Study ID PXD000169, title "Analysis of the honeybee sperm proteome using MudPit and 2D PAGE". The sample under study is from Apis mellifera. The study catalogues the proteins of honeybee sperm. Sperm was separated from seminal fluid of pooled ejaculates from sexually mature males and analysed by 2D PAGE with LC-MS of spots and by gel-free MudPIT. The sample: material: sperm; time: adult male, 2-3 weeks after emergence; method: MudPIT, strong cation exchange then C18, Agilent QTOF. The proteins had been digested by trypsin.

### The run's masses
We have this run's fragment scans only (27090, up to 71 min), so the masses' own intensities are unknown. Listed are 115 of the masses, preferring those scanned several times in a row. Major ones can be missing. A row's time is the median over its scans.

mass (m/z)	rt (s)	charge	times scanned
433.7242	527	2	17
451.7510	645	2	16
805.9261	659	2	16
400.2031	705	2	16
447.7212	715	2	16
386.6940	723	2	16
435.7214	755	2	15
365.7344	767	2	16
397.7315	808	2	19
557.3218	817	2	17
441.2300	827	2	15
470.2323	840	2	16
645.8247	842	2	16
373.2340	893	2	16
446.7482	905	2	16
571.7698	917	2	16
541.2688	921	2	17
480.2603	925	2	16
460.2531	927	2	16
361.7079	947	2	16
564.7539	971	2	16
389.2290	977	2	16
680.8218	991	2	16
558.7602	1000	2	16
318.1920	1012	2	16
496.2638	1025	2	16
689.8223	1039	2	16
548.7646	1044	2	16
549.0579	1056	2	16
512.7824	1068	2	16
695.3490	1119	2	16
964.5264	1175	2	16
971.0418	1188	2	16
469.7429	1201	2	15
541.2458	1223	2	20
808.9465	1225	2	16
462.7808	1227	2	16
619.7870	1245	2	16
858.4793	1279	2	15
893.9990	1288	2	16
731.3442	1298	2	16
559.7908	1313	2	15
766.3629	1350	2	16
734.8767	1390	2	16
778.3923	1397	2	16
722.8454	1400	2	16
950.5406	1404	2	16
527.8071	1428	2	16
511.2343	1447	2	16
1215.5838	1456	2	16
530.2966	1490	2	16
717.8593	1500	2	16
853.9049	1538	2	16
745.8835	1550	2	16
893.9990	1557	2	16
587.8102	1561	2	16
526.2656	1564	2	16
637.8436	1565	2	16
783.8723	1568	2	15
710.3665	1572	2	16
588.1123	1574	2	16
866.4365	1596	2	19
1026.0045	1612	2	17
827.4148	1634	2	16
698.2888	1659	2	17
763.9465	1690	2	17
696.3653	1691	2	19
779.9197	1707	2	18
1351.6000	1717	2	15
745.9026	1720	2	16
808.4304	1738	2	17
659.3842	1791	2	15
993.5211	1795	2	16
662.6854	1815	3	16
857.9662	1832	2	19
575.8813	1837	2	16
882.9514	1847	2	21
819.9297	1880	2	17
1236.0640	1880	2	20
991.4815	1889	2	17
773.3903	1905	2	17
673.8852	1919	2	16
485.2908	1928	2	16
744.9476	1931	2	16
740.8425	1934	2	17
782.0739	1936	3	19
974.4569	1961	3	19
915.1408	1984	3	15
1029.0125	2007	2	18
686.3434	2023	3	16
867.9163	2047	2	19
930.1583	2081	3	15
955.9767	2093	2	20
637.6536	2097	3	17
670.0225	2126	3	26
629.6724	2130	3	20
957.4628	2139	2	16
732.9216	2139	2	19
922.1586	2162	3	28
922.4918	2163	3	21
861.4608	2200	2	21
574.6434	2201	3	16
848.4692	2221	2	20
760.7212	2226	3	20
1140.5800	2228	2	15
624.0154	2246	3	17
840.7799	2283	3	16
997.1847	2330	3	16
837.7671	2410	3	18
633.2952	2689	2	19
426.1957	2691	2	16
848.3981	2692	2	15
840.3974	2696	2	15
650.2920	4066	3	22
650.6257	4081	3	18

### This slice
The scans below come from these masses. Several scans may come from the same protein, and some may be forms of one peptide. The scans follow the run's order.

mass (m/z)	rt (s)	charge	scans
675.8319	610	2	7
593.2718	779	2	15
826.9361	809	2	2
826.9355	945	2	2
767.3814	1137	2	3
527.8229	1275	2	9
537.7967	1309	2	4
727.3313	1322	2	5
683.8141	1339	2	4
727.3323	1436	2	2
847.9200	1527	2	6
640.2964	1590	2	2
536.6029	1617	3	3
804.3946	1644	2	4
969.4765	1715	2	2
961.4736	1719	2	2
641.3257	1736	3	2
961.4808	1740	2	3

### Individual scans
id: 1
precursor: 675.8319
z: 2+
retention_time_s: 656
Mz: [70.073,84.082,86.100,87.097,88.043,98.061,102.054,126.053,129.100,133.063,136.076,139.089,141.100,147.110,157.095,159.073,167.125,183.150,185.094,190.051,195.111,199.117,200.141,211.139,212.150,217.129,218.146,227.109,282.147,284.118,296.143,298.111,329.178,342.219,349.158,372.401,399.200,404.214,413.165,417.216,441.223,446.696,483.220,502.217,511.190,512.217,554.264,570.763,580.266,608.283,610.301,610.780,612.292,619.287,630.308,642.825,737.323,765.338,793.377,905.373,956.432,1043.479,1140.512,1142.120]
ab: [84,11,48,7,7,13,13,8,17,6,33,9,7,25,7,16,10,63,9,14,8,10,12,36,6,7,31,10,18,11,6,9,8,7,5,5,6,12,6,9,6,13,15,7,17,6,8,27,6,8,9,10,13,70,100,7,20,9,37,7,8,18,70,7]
Assignments: y1+ = 147.11, y2+ = 218.15, y4+ = 404.21, y6+ = 630.31, y7+ = 793.38, y8+ = 956.43, y9+ = 1043.48, y10+ = 1140.51, y10++ = 570.76, y11++ = 619.29, b2+ = 211.14, y1-H2O+ = 129.10, y2-H2O+ = 200.14, y3-H2O+ = 329.18, y6-H2O+ = 612.29, y11-NH3++ = 610.78, a2+ = 183.15, internal-PS-CO = 157.10, internal-PS = 185.09, internal-PP = 195.11, internal-PPS = 282.15, internal-PEG = 284.12, internal-PEGE = 413.17, Imm-K-NH3 = 84.08, Imm-E = 102.05, Imm-Y = 136.08
Putative IDs: {"LPPSYYPEGEAK": "99%"}
Source protein: Uncharacterized protein LOC100577015 (LOC100577015, A0A7M7MGS5)

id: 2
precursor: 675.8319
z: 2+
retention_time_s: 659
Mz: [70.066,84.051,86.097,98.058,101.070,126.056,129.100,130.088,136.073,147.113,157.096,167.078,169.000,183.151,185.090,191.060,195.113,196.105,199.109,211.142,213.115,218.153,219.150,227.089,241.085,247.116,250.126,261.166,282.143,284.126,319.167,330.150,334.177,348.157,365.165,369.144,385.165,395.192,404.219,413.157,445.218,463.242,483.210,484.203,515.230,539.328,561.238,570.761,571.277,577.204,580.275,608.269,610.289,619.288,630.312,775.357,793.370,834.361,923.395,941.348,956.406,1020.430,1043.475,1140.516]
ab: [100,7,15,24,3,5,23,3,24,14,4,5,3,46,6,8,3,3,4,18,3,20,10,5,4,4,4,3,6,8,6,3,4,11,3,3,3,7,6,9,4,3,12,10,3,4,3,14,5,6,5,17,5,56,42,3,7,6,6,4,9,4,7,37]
The same precursor as scan 1 and at about the same time. The peaks in common include that scan's y2+, y4+, y6+, y7+, y9+, y10+, y10++ and y11++.
Assignments: y1+ = 147.11, y2+ = 218.15, y4+ = 404.22, y6+ = 630.31, y7+ = 793.37, y8+ = 956.41, y9+ = 1043.48, y10+ = 1140.52, y10++ = 570.76, y11++ = 619.29, b2+ = 211.14, y1-H2O+ = 129.10, y1-NH3+ = 130.09, y5-H2O+ = 515.23, y7-H2O+ = 775.36, y11-H2O++ = 610.29, a2+ = 183.15, internal-PS-CO = 157.10, internal-PS-H2O = 167.08, internal-PS = 185.09, internal-PP = 195.11, internal-PPS = 282.14, internal-PEG = 284.13, internal-PSY = 348.16, internal-PEGEA = 484.20, internal-PPSYY = 608.27, Imm-P = 70.07, Imm-L/I = 86.10, Imm-Y = 136.07
Putative IDs: {"LPPSYYPEGEAK": "99%"}
Source protein: Uncharacterized protein LOC100577015 (LOC100577015, A0A7M7MGS5)

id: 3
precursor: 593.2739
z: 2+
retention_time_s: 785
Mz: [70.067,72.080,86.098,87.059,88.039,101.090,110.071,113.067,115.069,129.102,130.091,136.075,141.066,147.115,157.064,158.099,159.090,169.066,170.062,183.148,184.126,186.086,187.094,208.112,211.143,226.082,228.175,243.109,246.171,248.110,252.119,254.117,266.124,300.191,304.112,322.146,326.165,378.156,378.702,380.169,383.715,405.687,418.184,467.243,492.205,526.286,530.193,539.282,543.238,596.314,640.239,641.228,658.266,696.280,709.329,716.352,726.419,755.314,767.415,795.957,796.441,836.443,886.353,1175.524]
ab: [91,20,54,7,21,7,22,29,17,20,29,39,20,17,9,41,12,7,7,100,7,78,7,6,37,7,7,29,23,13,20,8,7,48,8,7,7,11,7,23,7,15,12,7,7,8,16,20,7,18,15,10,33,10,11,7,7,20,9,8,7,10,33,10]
Assignments: none
Putative IDs: not identified

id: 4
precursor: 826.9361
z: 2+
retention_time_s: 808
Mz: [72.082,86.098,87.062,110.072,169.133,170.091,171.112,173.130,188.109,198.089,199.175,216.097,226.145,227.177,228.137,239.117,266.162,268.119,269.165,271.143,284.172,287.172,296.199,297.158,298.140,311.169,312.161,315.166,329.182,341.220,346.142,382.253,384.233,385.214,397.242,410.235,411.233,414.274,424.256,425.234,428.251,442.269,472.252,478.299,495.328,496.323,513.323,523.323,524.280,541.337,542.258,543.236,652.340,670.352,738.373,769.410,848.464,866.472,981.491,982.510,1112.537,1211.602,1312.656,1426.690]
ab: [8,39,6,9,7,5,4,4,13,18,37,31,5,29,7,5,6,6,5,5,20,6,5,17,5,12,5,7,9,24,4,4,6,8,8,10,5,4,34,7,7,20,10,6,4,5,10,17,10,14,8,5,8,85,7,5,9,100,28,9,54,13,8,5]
Assignments: y2+ = 284.17, y3+ = 385.21, y4+ = 472.25, y6+ = 670.35, y7+ = 769.41, y8+ = 866.47, y9+ = 981.49, y10+ = 1112.54, y11+ = 1211.60, y12+ = 1312.66, y13+ = 1426.69, b2+ = 227.18, b3+ = 341.22, b4+ = 442.27, b5+ = 541.34, y2-H2O+ = 266.16, y6-H2O+ = 652.34, y8-H2O+ = 848.46, b4-H2O+ = 424.26, b4-NH3+ = 425.23, b5-H2O+ = 523.32, a2+ = 199.18, a4+ = 414.27, internal-NT-H2O = 198.09, internal-NT = 216.10, internal-LN = 228.14, internal-TH = 239.12, internal-NTV-H2O = 297.16, internal-LNT-H2O = 311.17, internal-DPV = 312.16, internal-NTV = 315.17, internal-LNT = 329.18, internal-VMD = 346.14, internal-LNTV = 428.25, Imm-V = 72.08, Imm-L/I = 86.10, Imm-H = 110.07, y9+ iso1 = 982.51
Putative IDs: {"LLNTVMDPVPTSTHK": "99%"}
Source protein: L-lactate dehydrogenase (LOC411188, A0A7M7TFA8)

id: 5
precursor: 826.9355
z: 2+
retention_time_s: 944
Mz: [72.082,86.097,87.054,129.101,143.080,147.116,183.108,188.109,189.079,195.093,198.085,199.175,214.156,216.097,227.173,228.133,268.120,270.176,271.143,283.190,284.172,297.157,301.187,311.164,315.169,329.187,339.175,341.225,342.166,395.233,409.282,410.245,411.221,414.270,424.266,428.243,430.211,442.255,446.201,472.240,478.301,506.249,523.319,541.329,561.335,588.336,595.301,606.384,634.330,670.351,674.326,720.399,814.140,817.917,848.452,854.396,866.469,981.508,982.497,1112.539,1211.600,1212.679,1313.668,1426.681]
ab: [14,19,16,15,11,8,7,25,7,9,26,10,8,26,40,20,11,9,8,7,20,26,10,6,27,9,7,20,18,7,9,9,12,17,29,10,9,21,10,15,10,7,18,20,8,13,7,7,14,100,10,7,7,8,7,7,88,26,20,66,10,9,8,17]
Same precursor as scan 4, but 2 min later. Shared peaks include scan 4's y2+, y4+, y6+, y8+, y9+, y10+, y11+ and y13+.
Assignments: y1+ = 147.12, y2+ = 284.17, y4+ = 472.24, y6+ = 670.35, y8+ = 866.47, y9+ = 981.51, y10+ = 1112.54, y11+ = 1211.60, y13+ = 1426.68, b2+ = 227.17, b3+ = 341.23, b4+ = 442.26, b5+ = 541.33, y1-H2O+ = 129.10, y8-H2O+ = 848.45, b4-H2O+ = 424.27, b5-H2O+ = 523.32, a2+ = 199.18, a4+ = 414.27, precursor-H2O++ = 817.92, internal-NT-H2O = 198.09, internal-NT = 216.10, internal-LN = 228.13, internal-NTV-H2O = 297.16, internal-NTV = 315.17, internal-PVPT = 395.23, internal-LNTV = 428.24, internal-NTVM = 446.20, Imm-V = 72.08, Imm-L/I = 86.10, Imm-N = 87.05, y9+ iso1 = 982.50
Putative IDs: {"LLNTVMDPVPTSTHK": "99%"}
Source protein: L-lactate dehydrogenase (LOC411188, A0A7M7TFA8)

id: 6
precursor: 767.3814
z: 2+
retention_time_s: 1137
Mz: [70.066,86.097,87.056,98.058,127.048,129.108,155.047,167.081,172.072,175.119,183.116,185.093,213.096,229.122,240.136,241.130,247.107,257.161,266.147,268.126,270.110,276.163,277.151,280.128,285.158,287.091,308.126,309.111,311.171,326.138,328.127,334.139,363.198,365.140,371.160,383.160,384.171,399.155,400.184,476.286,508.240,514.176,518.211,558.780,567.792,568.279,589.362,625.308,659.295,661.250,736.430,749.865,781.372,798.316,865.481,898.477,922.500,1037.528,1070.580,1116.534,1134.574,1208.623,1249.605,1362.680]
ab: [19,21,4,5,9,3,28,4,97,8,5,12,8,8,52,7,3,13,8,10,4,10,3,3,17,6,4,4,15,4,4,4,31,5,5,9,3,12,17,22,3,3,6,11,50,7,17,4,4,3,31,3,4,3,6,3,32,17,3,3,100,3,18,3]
Assignments: none
Putative IDs: none found

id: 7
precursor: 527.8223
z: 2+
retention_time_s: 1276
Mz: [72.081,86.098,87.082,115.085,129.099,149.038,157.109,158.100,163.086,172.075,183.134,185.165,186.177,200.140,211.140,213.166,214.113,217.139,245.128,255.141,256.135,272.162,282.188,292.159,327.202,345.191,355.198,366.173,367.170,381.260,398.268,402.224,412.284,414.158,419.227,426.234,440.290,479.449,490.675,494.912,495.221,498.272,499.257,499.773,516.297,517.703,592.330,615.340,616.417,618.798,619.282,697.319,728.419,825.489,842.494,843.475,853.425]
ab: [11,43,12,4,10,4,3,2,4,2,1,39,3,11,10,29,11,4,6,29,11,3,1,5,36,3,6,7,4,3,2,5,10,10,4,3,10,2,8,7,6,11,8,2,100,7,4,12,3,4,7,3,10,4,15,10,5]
Assignments: y6+ = 728.42, b4+ = 327.20, y1-H2O+ = 129.10, y3-NH3+ = 355.20, Imm-L/I = 86.10
Putative IDs: {"ALAASRIQPK": "30%", "other": "70%"}
Source protein: Uncharacterized protein LOC100576196 isoform X1 (LOC100576196, A0A7M7GXX3), if the peptide is right

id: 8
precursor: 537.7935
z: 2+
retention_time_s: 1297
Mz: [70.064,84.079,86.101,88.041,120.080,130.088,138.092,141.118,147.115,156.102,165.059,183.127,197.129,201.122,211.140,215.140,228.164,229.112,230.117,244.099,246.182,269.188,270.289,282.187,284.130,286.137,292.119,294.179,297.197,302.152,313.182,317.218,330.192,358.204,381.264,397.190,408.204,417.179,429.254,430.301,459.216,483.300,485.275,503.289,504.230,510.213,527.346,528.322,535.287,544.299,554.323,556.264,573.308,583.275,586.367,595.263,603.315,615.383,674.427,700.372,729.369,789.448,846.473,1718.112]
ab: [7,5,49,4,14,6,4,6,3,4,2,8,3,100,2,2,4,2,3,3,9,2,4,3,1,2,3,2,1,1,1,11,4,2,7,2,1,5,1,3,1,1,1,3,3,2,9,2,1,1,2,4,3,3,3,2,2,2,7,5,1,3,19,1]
Assignments: y1+ = 147.12, y2+ = 246.18, y3+ = 317.22, y4+ = 430.30, y5+ = 527.35, y6+ = 674.43, y7+ = 789.45, y8+ = 846.47, b2+ = 229.11, b3+ = 286.14, y1-NH3+ = 130.09, a1+ = 88.04, a2+ = 201.12, internal-PI = 211.14, internal-GDFP = 417.18, internal-FPIA = 429.25, Imm-P = 70.06, Imm-K-NH3 = 84.08, Imm-F = 120.08
Putative IDs: {"DLGDFPIAVK": "99%"}
Source protein: Uncharacterized protein LOC100577015 (LOC100577015, A0A7M7MGS5)

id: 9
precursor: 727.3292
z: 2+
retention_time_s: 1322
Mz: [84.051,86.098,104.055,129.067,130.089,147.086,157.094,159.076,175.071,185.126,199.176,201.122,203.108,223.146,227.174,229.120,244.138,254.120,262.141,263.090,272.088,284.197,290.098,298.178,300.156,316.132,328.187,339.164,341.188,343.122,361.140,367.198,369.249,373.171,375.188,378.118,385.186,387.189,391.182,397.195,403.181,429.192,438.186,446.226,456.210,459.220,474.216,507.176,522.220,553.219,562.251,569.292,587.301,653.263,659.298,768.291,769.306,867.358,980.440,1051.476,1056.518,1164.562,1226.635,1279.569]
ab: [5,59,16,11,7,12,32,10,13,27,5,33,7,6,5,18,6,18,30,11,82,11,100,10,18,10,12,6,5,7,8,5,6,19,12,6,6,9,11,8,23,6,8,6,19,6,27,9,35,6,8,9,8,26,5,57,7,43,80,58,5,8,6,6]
Assignments: y2+ = 262.14, y3+ = 391.18, y4+ = 522.22, y5+ = 653.26, y6+ = 768.29, y7+ = 867.36, y8+ = 980.44, y9+ = 1051.48, y10+ = 1164.56, b2+ = 175.07, b3+ = 290.10, b4+ = 403.18, b5+ = 474.22, b6+ = 587.30, y1-NH3+ = 130.09, y3-H2O+ = 373.17, b3-H2O+ = 272.09, b5-H2O+ = 456.21, b6-H2O+ = 569.29, a4+ = 375.19, a5+ = 446.23, internal-LA = 185.13, internal-DL-CO = 201.12, internal-DL = 229.12, internal-MM = 263.09, internal-ALV = 284.20, internal-DLA = 300.16, internal-LVD = 328.19, internal-DMM = 378.12, internal-SDLA = 387.19, internal-LVDM = 459.22, Imm-L/I = 86.10, Imm-M = 104.06, y6+ iso1 = 769.31
Putative IDs: {"SSDLALVDMMEDK": "99%"}
Source protein: L-lactate dehydrogenase (LOC411188, A0A7M7TFA8)

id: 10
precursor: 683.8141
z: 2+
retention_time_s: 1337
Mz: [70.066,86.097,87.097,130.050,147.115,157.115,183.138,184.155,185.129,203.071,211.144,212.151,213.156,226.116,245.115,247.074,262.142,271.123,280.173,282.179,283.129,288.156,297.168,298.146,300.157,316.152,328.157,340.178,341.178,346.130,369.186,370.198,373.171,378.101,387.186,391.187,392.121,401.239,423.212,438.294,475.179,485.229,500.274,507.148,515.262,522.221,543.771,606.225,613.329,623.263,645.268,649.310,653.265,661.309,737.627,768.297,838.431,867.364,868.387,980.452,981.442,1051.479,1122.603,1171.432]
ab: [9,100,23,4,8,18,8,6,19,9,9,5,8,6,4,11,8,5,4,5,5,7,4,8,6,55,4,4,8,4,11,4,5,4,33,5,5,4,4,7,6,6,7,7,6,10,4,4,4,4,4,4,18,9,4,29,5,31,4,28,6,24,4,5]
Against scan 9, this peptide measures about 87.03 Da lighter. Recurring here: scan 9's y2+, y3+, y4+, y5+, y6+, y7+, y8+ and y9+. Shifted by that mass: scan 9's b3+ to 203.07 (b2+ here), b4+ to 316.15 (b3+ here), b5+ to 387.19 (b4+ here), b6+ to 500.27 (b5+ here).
Assignments: y1+ = 147.12, y2+ = 262.14, y3+ = 391.19, y4+ = 522.22, y5+ = 653.27, y6+ = 768.30, y7+ = 867.36, y8+ = 980.45, y9+ = 1051.48, b2+ = 203.07, b3+ = 316.15, b4+ = 387.19, b5+ = 500.27, y2-NH3+ = 245.12, y3-H2O+ = 373.17, b3-H2O+ = 298.15, b4-H2O+ = 369.19, a3+ = 288.16, internal-LA = 185.13, internal-DM = 247.07, internal-DLA = 300.16, Imm-L/I = 86.10, y8+ iso1 = 981.44
Putative IDs: {"SDLALVDMMEDK": "99%"}
Source protein: L-lactate dehydrogenase (LOC411188, A0A7M7TFA8)

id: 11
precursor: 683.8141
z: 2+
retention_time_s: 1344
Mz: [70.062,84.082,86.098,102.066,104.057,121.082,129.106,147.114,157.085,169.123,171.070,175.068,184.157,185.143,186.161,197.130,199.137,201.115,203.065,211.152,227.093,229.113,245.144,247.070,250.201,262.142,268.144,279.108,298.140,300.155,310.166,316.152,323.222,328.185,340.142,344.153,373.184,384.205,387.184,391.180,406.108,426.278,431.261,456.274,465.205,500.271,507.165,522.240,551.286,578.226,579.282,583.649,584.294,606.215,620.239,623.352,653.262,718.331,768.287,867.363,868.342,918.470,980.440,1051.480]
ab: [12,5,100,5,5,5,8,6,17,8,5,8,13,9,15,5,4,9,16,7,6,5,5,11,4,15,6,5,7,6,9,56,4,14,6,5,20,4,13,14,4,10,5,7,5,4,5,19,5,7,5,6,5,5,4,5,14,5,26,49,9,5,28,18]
The same precursor as scan 10 and at about the same time. Shared peaks include scan 10's y1+, y2+, y3+, y5+, y6+, y7+, y8+ and y9+.
Assignments: y1+ = 147.11, y2+ = 262.14, y3+ = 391.18, y5+ = 653.26, y6+ = 768.29, y7+ = 867.36, y8+ = 980.44, y9+ = 1051.48, b2+ = 203.07, b3+ = 316.15, b4+ = 387.18, b5+ = 500.27, b3-H2O+ = 298.14, a2+ = 175.07, internal-DL = 229.11, internal-DM = 247.07, internal-DLA = 300.16, internal-LVD = 328.19, Imm-K-NH3 = 84.08, Imm-L/I = 86.10
Putative IDs: {"SDLALVDMMEDK": "99%"}
Source protein: L-lactate dehydrogenase (LOC411188, A0A7M7TFA8)

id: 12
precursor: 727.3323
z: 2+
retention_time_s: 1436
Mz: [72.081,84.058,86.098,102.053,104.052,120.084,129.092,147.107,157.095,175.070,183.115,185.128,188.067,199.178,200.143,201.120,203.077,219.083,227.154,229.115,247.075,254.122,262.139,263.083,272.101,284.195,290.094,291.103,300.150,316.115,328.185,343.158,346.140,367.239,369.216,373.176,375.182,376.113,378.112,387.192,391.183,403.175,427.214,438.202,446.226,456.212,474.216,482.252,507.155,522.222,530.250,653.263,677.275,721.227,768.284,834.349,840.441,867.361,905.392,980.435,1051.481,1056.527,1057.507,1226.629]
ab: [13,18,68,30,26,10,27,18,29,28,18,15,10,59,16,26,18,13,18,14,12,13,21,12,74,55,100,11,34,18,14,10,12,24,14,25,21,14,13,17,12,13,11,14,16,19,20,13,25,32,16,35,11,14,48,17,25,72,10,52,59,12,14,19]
Same precursor as scan 9, but 2 min later. The peaks in common include that scan's y2+, y3+, y4+, y5+, y6+, y7+, y8+ and y9+.
Assignments: y2+ = 262.14, y3+ = 391.18, y4+ = 522.22, y5+ = 653.26, y6+ = 768.28, y7+ = 867.36, y8+ = 980.44, y9+ = 1051.48, b2+ = 175.07, b3+ = 290.09, b4+ = 403.18, b5+ = 474.22, y3-H2O+ = 373.18, b5-H2O+ = 456.21, a4+ = 375.18, a5+ = 446.23, internal-LA = 185.13, internal-DL-CO = 201.12, internal-DM-CO = 219.08, internal-DL = 229.12, internal-DM = 247.08, internal-MM = 263.08, internal-ALV = 284.20, internal-DLA = 300.15, internal-LVD = 328.19, internal-VDM = 346.14, internal-MED = 376.11, internal-DMM = 378.11, internal-DMME = 507.16, Imm-V = 72.08, Imm-L/I = 86.10, Imm-E = 102.05, Imm-M = 104.05, b3+ iso1 = 291.10
Putative IDs: {"SSDLALVDMMEDK": "99%"}
Source protein: L-lactate dehydrogenase (LOC411188, A0A7M7TFA8)

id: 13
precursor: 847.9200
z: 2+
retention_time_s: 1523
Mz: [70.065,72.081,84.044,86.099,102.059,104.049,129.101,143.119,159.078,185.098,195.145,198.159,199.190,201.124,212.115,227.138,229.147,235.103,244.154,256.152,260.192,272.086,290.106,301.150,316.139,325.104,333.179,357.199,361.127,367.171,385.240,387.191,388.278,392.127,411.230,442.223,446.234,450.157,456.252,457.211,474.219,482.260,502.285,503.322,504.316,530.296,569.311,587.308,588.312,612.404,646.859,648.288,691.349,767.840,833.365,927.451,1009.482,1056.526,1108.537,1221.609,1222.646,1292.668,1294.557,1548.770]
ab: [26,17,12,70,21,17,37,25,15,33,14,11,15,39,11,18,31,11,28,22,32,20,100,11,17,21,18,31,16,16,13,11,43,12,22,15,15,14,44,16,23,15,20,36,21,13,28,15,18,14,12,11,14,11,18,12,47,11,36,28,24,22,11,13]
Against scan 12, the neutral mass is about 241.18 Da heavier. Recurring here: that scan's b5+. Moved by the same mass: that scan's y2+ to 503.32 (y4+ here), y6+ to 1009.48 (y8+ here), y7+ to 1108.54 (y9+ here), y8+ to 1221.61 (y10+ here), y9+ to 1292.67 (y11+ here).
Assignments: y2+ = 260.19, y3+ = 388.28, y4+ = 503.32, y8+ = 1009.48, y9+ = 1108.54, y10+ = 1221.61, y11+ = 1292.67, y11++ = 646.86, b3+ = 290.11, b5+ = 474.22, b6+ = 587.31, b14+ = 1548.77, y1-H2O+ = 129.10, b3-H2O+ = 272.09, b6-H2O+ = 569.31, a5+ = 446.23, internal-SDLA = 387.19, Imm-V = 72.08, Imm-E-H2O = 84.04, Imm-L/I = 86.10
Putative IDs: {"SSDLALVDMMEDKLK": "99%"}
Source protein: L-lactate dehydrogenase (LOC411188, A0A7M7TFA8)

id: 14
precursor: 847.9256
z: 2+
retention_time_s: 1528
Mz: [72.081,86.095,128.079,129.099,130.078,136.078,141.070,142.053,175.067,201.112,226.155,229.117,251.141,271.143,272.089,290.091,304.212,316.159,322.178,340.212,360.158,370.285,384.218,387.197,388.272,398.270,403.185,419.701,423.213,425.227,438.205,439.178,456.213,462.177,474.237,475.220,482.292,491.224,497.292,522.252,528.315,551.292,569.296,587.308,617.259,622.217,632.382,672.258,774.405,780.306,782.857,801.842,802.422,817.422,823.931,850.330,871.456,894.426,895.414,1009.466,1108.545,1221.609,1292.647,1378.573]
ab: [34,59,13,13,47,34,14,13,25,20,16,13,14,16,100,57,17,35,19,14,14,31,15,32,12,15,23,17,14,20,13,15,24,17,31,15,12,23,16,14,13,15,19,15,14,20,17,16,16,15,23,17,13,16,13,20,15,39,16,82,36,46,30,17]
The same precursor as scan 13 and at about the same time. Recurring here: scan 13's b6+, y8+, y9+, y10+ and y11+.
Assignments: y5+ = 632.38, y7+ = 894.43, y8+ = 1009.47, y9+ = 1108.55, y10+ = 1221.61, y11+ = 1292.65, b2+ = 175.07, b3+ = 290.09, b4+ = 403.19, b5+ = 474.24, b6+ = 587.31, y1-H2O+ = 129.10, y3-H2O+ = 370.29, b3-H2O+ = 272.09, b5-H2O+ = 456.21, b6-H2O+ = 569.30, internal-DL = 229.12, Imm-V = 72.08, Imm-L/I = 86.10, y7+ iso1 = 895.41
Putative IDs: {"SSDLALVDMMEDKLK": "90%"}
Source protein: L-lactate dehydrogenase (LOC411188, A0A7M7TFA8)

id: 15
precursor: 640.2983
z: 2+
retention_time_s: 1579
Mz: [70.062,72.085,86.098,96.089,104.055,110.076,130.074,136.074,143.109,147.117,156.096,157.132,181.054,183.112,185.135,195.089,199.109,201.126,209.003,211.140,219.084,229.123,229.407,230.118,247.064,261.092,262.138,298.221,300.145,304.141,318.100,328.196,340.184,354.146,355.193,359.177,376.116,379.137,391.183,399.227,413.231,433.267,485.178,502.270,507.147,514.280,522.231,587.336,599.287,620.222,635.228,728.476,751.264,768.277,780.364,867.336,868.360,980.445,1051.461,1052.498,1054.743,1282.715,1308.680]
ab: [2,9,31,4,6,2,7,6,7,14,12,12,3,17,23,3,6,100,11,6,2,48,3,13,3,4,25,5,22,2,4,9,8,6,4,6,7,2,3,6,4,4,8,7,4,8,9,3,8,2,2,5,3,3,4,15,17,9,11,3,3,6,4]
Against scan 10, the neutral mass is about 87.03 Da lighter. The peaks in common include that scan's y1+, y2+, y3+, y4+, y8+ and y9+. Shifted by that mass: scan 10's b3+ to 229.12 (b2+ here).
Assignments: y1+ = 147.12, y2+ = 262.14, y3+ = 391.18, y4+ = 522.23, y6+ = 768.28, y7+ = 867.34, y8+ = 980.45, y9+ = 1051.46, b2+ = 229.12, b3+ = 300.15, b4+ = 413.23, y5-H2O+ = 635.23, y6-NH3+ = 751.26, a2+ = 201.13, internal-ME = 261.09, internal-MED = 376.12, internal-ALVD = 399.23, internal-DMME = 507.15, Imm-L/I = 86.10, Imm-M = 104.06
Putative IDs: {"DLALVDMMEDK": "99%"}
Source protein: L-lactate dehydrogenase (LOC411188, A0A7M7TFA8)

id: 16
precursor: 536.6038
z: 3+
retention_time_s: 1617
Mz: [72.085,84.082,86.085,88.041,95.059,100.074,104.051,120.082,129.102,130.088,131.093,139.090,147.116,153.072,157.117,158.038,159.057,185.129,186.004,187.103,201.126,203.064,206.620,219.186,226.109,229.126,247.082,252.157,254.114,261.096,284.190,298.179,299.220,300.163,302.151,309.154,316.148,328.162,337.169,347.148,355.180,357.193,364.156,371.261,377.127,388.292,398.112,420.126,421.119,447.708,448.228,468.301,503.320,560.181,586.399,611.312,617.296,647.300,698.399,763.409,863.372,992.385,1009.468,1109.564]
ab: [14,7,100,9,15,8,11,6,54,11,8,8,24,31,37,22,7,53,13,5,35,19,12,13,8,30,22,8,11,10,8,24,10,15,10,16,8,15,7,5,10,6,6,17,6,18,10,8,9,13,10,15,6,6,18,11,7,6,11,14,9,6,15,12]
Relative to scan 13, this peptide measures about 87.04 Da lighter. The peaks in common include scan 13's y4+ and y8+. Moved by the same mass: scan 13's b3+ to 203.06 (b2+ here).
Assignments: y1+ = 147.12, y3+ = 388.29, y4+ = 503.32, y4++ = 252.16, y6+ = 763.41, y7++ = 447.71, y8+ = 1009.47, y10++ = 611.31, b2+ = 203.06, b3+ = 316.15, y1-H2O+ = 129.10, y1-NH3+ = 130.09, y3-NH3+ = 371.26, Imm-K-NH3 = 84.08, Imm-D = 88.04, Imm-M = 104.05
Putative IDs: {"SDLALVDMMEDKLK": "99%"}
Source protein: L-lactate dehydrogenase (LOC411188, A0A7M7TFA8)

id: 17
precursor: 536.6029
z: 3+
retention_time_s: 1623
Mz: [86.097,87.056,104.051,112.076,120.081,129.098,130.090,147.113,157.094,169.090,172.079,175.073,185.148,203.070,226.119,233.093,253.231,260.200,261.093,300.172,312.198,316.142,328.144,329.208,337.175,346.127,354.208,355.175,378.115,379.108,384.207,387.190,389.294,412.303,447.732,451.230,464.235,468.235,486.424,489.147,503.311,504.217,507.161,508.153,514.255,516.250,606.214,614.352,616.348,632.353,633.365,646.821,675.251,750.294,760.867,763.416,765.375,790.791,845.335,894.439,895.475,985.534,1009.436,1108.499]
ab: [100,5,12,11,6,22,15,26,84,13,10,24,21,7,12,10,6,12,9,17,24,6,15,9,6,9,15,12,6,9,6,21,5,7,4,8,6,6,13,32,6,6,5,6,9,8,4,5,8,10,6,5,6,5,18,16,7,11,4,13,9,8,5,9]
Same precursor as scan 16 and at about the same time. Shared peaks include scan 16's b2+, b3+, y1+, y4+ and y6+.
Assignments: y1+ = 147.11, y2+ = 260.20, y4+ = 503.31, y5+ = 632.35, y6+ = 763.42, y7+ = 894.44, y7++ = 447.73, y8+ = 1009.44, y9+ = 1108.50, y11++ = 646.82, y13++ = 760.87, b2+ = 203.07, b3+ = 316.14, b4+ = 387.19, y1-H2O+ = 129.10, y1-NH3+ = 130.09, y5-H2O+ = 614.35, a2+ = 175.07, internal-DMM = 378.12, internal-DMME = 507.16, Imm-L/I = 86.10, Imm-M = 104.05, y5+ iso1 = 633.37
Putative IDs: {"SDLALVDMMEDKLK": "99%"}
Source protein: L-lactate dehydrogenase (LOC411188, A0A7M7TFA8)

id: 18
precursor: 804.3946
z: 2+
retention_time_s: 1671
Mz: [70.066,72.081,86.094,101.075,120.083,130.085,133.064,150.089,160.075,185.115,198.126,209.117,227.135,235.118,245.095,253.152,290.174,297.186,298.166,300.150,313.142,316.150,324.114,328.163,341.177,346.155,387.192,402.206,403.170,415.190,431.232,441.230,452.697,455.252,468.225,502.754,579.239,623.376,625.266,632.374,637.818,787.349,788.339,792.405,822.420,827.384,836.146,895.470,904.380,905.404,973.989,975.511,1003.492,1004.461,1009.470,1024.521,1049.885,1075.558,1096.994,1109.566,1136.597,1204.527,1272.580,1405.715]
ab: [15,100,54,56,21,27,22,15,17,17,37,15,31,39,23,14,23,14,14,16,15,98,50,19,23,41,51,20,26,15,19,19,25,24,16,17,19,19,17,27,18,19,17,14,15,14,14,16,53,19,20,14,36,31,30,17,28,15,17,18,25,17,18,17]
Assignments: y5+ = 632.37, y8+ = 1009.47, y12+ = 1405.72, b3+ = 316.15, b4+ = 387.19, y1-NH3+ = 130.09, y11-H2O++ = 637.82, b8-H2O+ = 827.38, Imm-V = 72.08, Imm-L/I = 86.09
Putative IDs: {"SDLALVDMMEDKLK": "40%", "other": "60%"}
Source protein: L-lactate dehydrogenase (LOC411188, A0A7M7TFA8), if the peptide is right

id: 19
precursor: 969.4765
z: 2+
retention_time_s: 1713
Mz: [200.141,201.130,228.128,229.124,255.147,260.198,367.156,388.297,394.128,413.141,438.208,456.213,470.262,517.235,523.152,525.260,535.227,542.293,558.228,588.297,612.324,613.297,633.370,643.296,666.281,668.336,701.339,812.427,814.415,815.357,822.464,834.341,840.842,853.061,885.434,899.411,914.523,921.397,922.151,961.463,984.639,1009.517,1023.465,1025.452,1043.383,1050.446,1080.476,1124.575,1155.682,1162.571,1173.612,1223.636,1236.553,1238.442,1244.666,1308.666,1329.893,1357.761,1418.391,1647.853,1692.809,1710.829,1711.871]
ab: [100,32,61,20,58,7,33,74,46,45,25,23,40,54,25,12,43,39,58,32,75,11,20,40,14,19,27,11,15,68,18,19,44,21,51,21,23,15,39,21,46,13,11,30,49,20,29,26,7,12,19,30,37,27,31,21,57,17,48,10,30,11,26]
Assignments: y2+ = 260.20, y3+ = 388.30, y8+ = 1025.45, y9+ = 1124.58, y11+ = 1308.67, y14++ = 812.43, y15+ = 1710.83, b2+ = 228.13, b5+ = 517.24, b7+ = 701.34, b8+ = 814.42, y8-CH4SO+ = 961.46, y10-CH4SO+ = 1173.61, y11-CH4SO+ = 1244.67, y12-CH4SO+ = 1357.76, y15-H2O+ = 1692.81, b6-NH3+ = 613.30, a2+ = 200.14, internal-DM(ox)ME = 523.15
Putative IDs: {"NISSDLALVDM(ox)MEDKLK": "60%", "NISSDLALVDMM(ox)EDKLK": "35%"}
The site of the modification is ambiguous.
Source protein: L-lactate dehydrogenase (LOC411188, A0A7M7TFA8)

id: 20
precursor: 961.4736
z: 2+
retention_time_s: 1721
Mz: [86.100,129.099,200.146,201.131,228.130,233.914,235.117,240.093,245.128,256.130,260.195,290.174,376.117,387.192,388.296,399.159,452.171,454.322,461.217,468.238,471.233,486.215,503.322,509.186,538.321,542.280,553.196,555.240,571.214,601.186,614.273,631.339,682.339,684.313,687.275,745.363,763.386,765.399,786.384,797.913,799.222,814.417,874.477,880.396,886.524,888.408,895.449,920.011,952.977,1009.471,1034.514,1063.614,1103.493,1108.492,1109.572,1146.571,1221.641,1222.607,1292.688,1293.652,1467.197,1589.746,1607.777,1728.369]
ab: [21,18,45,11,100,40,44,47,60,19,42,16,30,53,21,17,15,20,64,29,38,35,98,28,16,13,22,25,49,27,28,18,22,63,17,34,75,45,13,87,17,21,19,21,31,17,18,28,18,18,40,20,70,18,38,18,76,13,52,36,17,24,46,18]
Compared with scan 13, this peptide measures about 227.11 Da heavier. Shared peaks include scan 13's y2+, y4+, y8+ and y11+. Shifted by that mass: that scan's b6+ to 814.42 (b8+ here).
Assignments: y2+ = 260.20, y3+ = 388.30, y4+ = 503.32, y6+ = 763.39, y8+ = 1009.47, y9+ = 1108.49, y10+ = 1221.64, y11+ = 1292.69, y14+ = 1607.78, b2+ = 228.13, b8+ = 814.42, b16++ = 888.41, y1-H2O+ = 129.10, y6-H2O+ = 745.36, y14-H2O+ = 1589.75, y16-H2O++ = 895.45, b7-NH3+ = 684.31, a2+ = 200.15, precursor-NH3++ = 952.98, internal-MED = 376.12
Putative IDs: {"NISSDLALVDMMEDKLK": "90%"}
Source protein: L-lactate dehydrogenase (LOC411188, A0A7M7TFA8)

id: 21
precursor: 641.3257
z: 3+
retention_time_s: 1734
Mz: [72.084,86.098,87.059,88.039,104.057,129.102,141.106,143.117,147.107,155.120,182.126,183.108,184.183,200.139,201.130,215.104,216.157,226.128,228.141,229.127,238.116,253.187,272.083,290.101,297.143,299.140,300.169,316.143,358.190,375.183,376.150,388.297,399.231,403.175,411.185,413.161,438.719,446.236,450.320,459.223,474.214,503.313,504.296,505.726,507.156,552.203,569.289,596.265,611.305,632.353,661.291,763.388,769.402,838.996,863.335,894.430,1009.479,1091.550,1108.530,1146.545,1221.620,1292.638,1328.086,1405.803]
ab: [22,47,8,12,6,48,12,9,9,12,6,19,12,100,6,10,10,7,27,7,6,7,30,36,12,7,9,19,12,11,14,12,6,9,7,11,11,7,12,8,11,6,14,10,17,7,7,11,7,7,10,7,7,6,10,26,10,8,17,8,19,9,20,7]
The same neutral mass as scan 20, at another charge and at about the same time. Recurring here: that scan's y3+, y4+, y6+, y8+ and y10+.
Assignments: y1+ = 147.11, y3+ = 388.30, y4+ = 503.31, y5+ = 632.35, y6+ = 763.39, y7+ = 894.43, y8+ = 1009.48, y9+ = 1108.53, y10+ = 1221.62, y10++ = 611.31, y11+ = 1292.64, y1-H2O+ = 129.10, y7-H2O++ = 438.72, b3-H2O+ = 297.14, a2+ = 200.14, internal-SDL = 316.14, internal-ISSD = 403.18, internal-LVDM = 459.22, internal-DMME = 507.16, Imm-L/I = 86.10, Imm-D = 88.04
Putative IDs: {"NISSDLALVDMMEDKLK": "99%"}
Source protein: L-lactate dehydrogenase (LOC411188, A0A7M7TFA8)

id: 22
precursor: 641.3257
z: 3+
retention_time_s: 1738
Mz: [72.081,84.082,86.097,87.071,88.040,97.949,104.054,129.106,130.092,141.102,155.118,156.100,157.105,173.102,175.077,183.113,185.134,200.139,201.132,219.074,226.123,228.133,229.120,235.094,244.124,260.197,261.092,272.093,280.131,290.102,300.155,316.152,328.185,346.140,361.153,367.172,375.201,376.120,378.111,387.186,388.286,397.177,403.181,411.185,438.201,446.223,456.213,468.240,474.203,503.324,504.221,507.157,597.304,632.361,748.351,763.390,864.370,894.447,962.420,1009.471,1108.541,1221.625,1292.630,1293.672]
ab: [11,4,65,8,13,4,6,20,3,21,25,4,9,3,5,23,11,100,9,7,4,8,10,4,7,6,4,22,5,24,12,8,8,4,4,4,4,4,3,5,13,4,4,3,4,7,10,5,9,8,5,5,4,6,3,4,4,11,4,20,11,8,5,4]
Same precursor as scan 21 and at about the same time. Recurring here: that scan's y4+, y5+, y6+, y7+, y8+, y9+, y10+ and y11+.
Assignments: y2+ = 260.20, y3+ = 388.29, y4+ = 503.32, y5+ = 632.36, y6+ = 763.39, y7+ = 894.45, y8+ = 1009.47, y9+ = 1108.54, y10+ = 1221.63, y11+ = 1292.63, b2+ = 228.13, a2+ = 200.14, internal-DL = 229.12, internal-DK = 244.12, internal-ME = 261.09, internal-SSD = 290.10, internal-DLA = 300.16, internal-SDL = 316.15, internal-LVD = 328.19, internal-VDM = 346.14, internal-MED = 376.12, internal-DMM = 378.11, internal-SDLA = 387.19, internal-ISSD = 403.18, internal-DMME = 507.16, Imm-V = 72.08, Imm-K-NH3 = 84.08, Imm-L/I = 86.10, Imm-D = 88.04, Imm-M = 104.05
Putative IDs: {"NISSDLALVDMMEDKLK": "99%"}
Source protein: L-lactate dehydrogenase (LOC411188, A0A7M7TFA8)

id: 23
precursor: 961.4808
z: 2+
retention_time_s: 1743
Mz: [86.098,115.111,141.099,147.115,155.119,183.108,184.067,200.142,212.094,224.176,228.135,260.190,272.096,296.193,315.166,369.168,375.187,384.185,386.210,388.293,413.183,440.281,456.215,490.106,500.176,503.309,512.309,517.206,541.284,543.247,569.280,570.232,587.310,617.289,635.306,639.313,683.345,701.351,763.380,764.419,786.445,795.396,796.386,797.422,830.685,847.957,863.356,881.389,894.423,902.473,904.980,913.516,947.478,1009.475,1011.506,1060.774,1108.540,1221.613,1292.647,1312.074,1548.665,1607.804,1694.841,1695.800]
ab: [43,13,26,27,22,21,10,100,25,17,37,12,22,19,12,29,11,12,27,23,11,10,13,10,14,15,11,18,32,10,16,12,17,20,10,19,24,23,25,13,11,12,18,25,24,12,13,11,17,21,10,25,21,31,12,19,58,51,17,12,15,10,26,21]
The same neutral mass as scan 21, at another charge and at about the same time. Recurring here: that scan's y3+, y4+, y6+, y7+, y8+, y9+, y10+ and y11+.
Assignments: y1+ = 147.12, y2+ = 260.19, y3+ = 388.29, y4+ = 503.31, y6+ = 763.38, y7+ = 894.42, y8+ = 1009.48, y9+ = 1108.54, y10+ = 1221.61, y11+ = 1292.65, y14+ = 1607.80, y15+ = 1694.84, b2+ = 228.14, b3+ = 315.17, b5+ = 517.21, b7+ = 701.35, b9+ = 913.52, y14-H2O++ = 795.40, b4-H2O+ = 384.19, b7-H2O+ = 683.35, b8-NH3+ = 797.42, b10-NH3+ = 1011.51, a2+ = 200.14, Imm-L/I = 86.10
Putative IDs: {"NISSDLALVDMMEDKLK": "99%"}
Source protein: L-lactate dehydrogenase (LOC411188, A0A7M7TFA8)

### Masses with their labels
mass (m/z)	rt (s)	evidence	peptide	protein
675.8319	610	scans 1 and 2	LPPSYYPEGEAK	Uncharacterized protein LOC100577015 (A0A7M7MGS5)
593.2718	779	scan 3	unknown	-
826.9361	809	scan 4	LLNTVMDPVPTSTHK	L-lactate dehydrogenase (A0A7M7TFA8)
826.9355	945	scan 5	LLNTVMDPVPTSTHK	L-lactate dehydrogenase (A0A7M7TFA8)
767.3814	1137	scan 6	unknown	-
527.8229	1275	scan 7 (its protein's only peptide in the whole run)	ALAASRIQPK (only a guess)	Uncharacterized protein LOC100576196 isoform X1 (A0A7M7GXX3), if the peptide is right (rests on one peptide)
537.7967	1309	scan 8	DLGDFPIAVK	Uncharacterized protein LOC100577015 (A0A7M7MGS5)
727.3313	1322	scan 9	SSDLALVDMMEDK	L-lactate dehydrogenase (A0A7M7TFA8)
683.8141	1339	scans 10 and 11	SDLALVDMMEDK	L-lactate dehydrogenase (A0A7M7TFA8)
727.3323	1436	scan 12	SSDLALVDMMEDK	L-lactate dehydrogenase (A0A7M7TFA8)
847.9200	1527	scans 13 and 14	SSDLALVDMMEDKLK	L-lactate dehydrogenase (A0A7M7TFA8)
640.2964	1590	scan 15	DLALVDMMEDK	L-lactate dehydrogenase (A0A7M7TFA8)
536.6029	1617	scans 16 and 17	SDLALVDMMEDKLK	L-lactate dehydrogenase (A0A7M7TFA8)
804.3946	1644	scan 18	SDLALVDMMEDKLK (only a guess)	L-lactate dehydrogenase (A0A7M7TFA8), if the peptide is right
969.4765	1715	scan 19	NISSDLALVDM(ox)MEDKLK (site uncertain)	L-lactate dehydrogenase (A0A7M7TFA8)
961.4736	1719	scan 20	NISSDLALVDMMEDKLK	L-lactate dehydrogenase (A0A7M7TFA8)
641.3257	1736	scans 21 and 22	NISSDLALVDMMEDKLK	L-lactate dehydrogenase (A0A7M7TFA8)
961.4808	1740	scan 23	NISSDLALVDMMEDKLK	L-lactate dehydrogenase (A0A7M7TFA8)

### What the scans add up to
- Scans 1, 2 and 8: 2 peptides of Uncharacterized protein LOC100577015 (LOC100577015, A0A7M7MGS5). These scans cover residues 30-39 and 197-208 of its 248 residues.
- Scans 4, 5, 9, 10, 11, 12, 13, 14, 15, 16, 17, 19, 20, 21, 22 and 23: 7 peptides of L-lactate dehydrogenase (LOC411188, A0A7M7TFA8). These scans cover residues 11-25 and 46-62 of its 335 residues. Scan 18 may belong here too.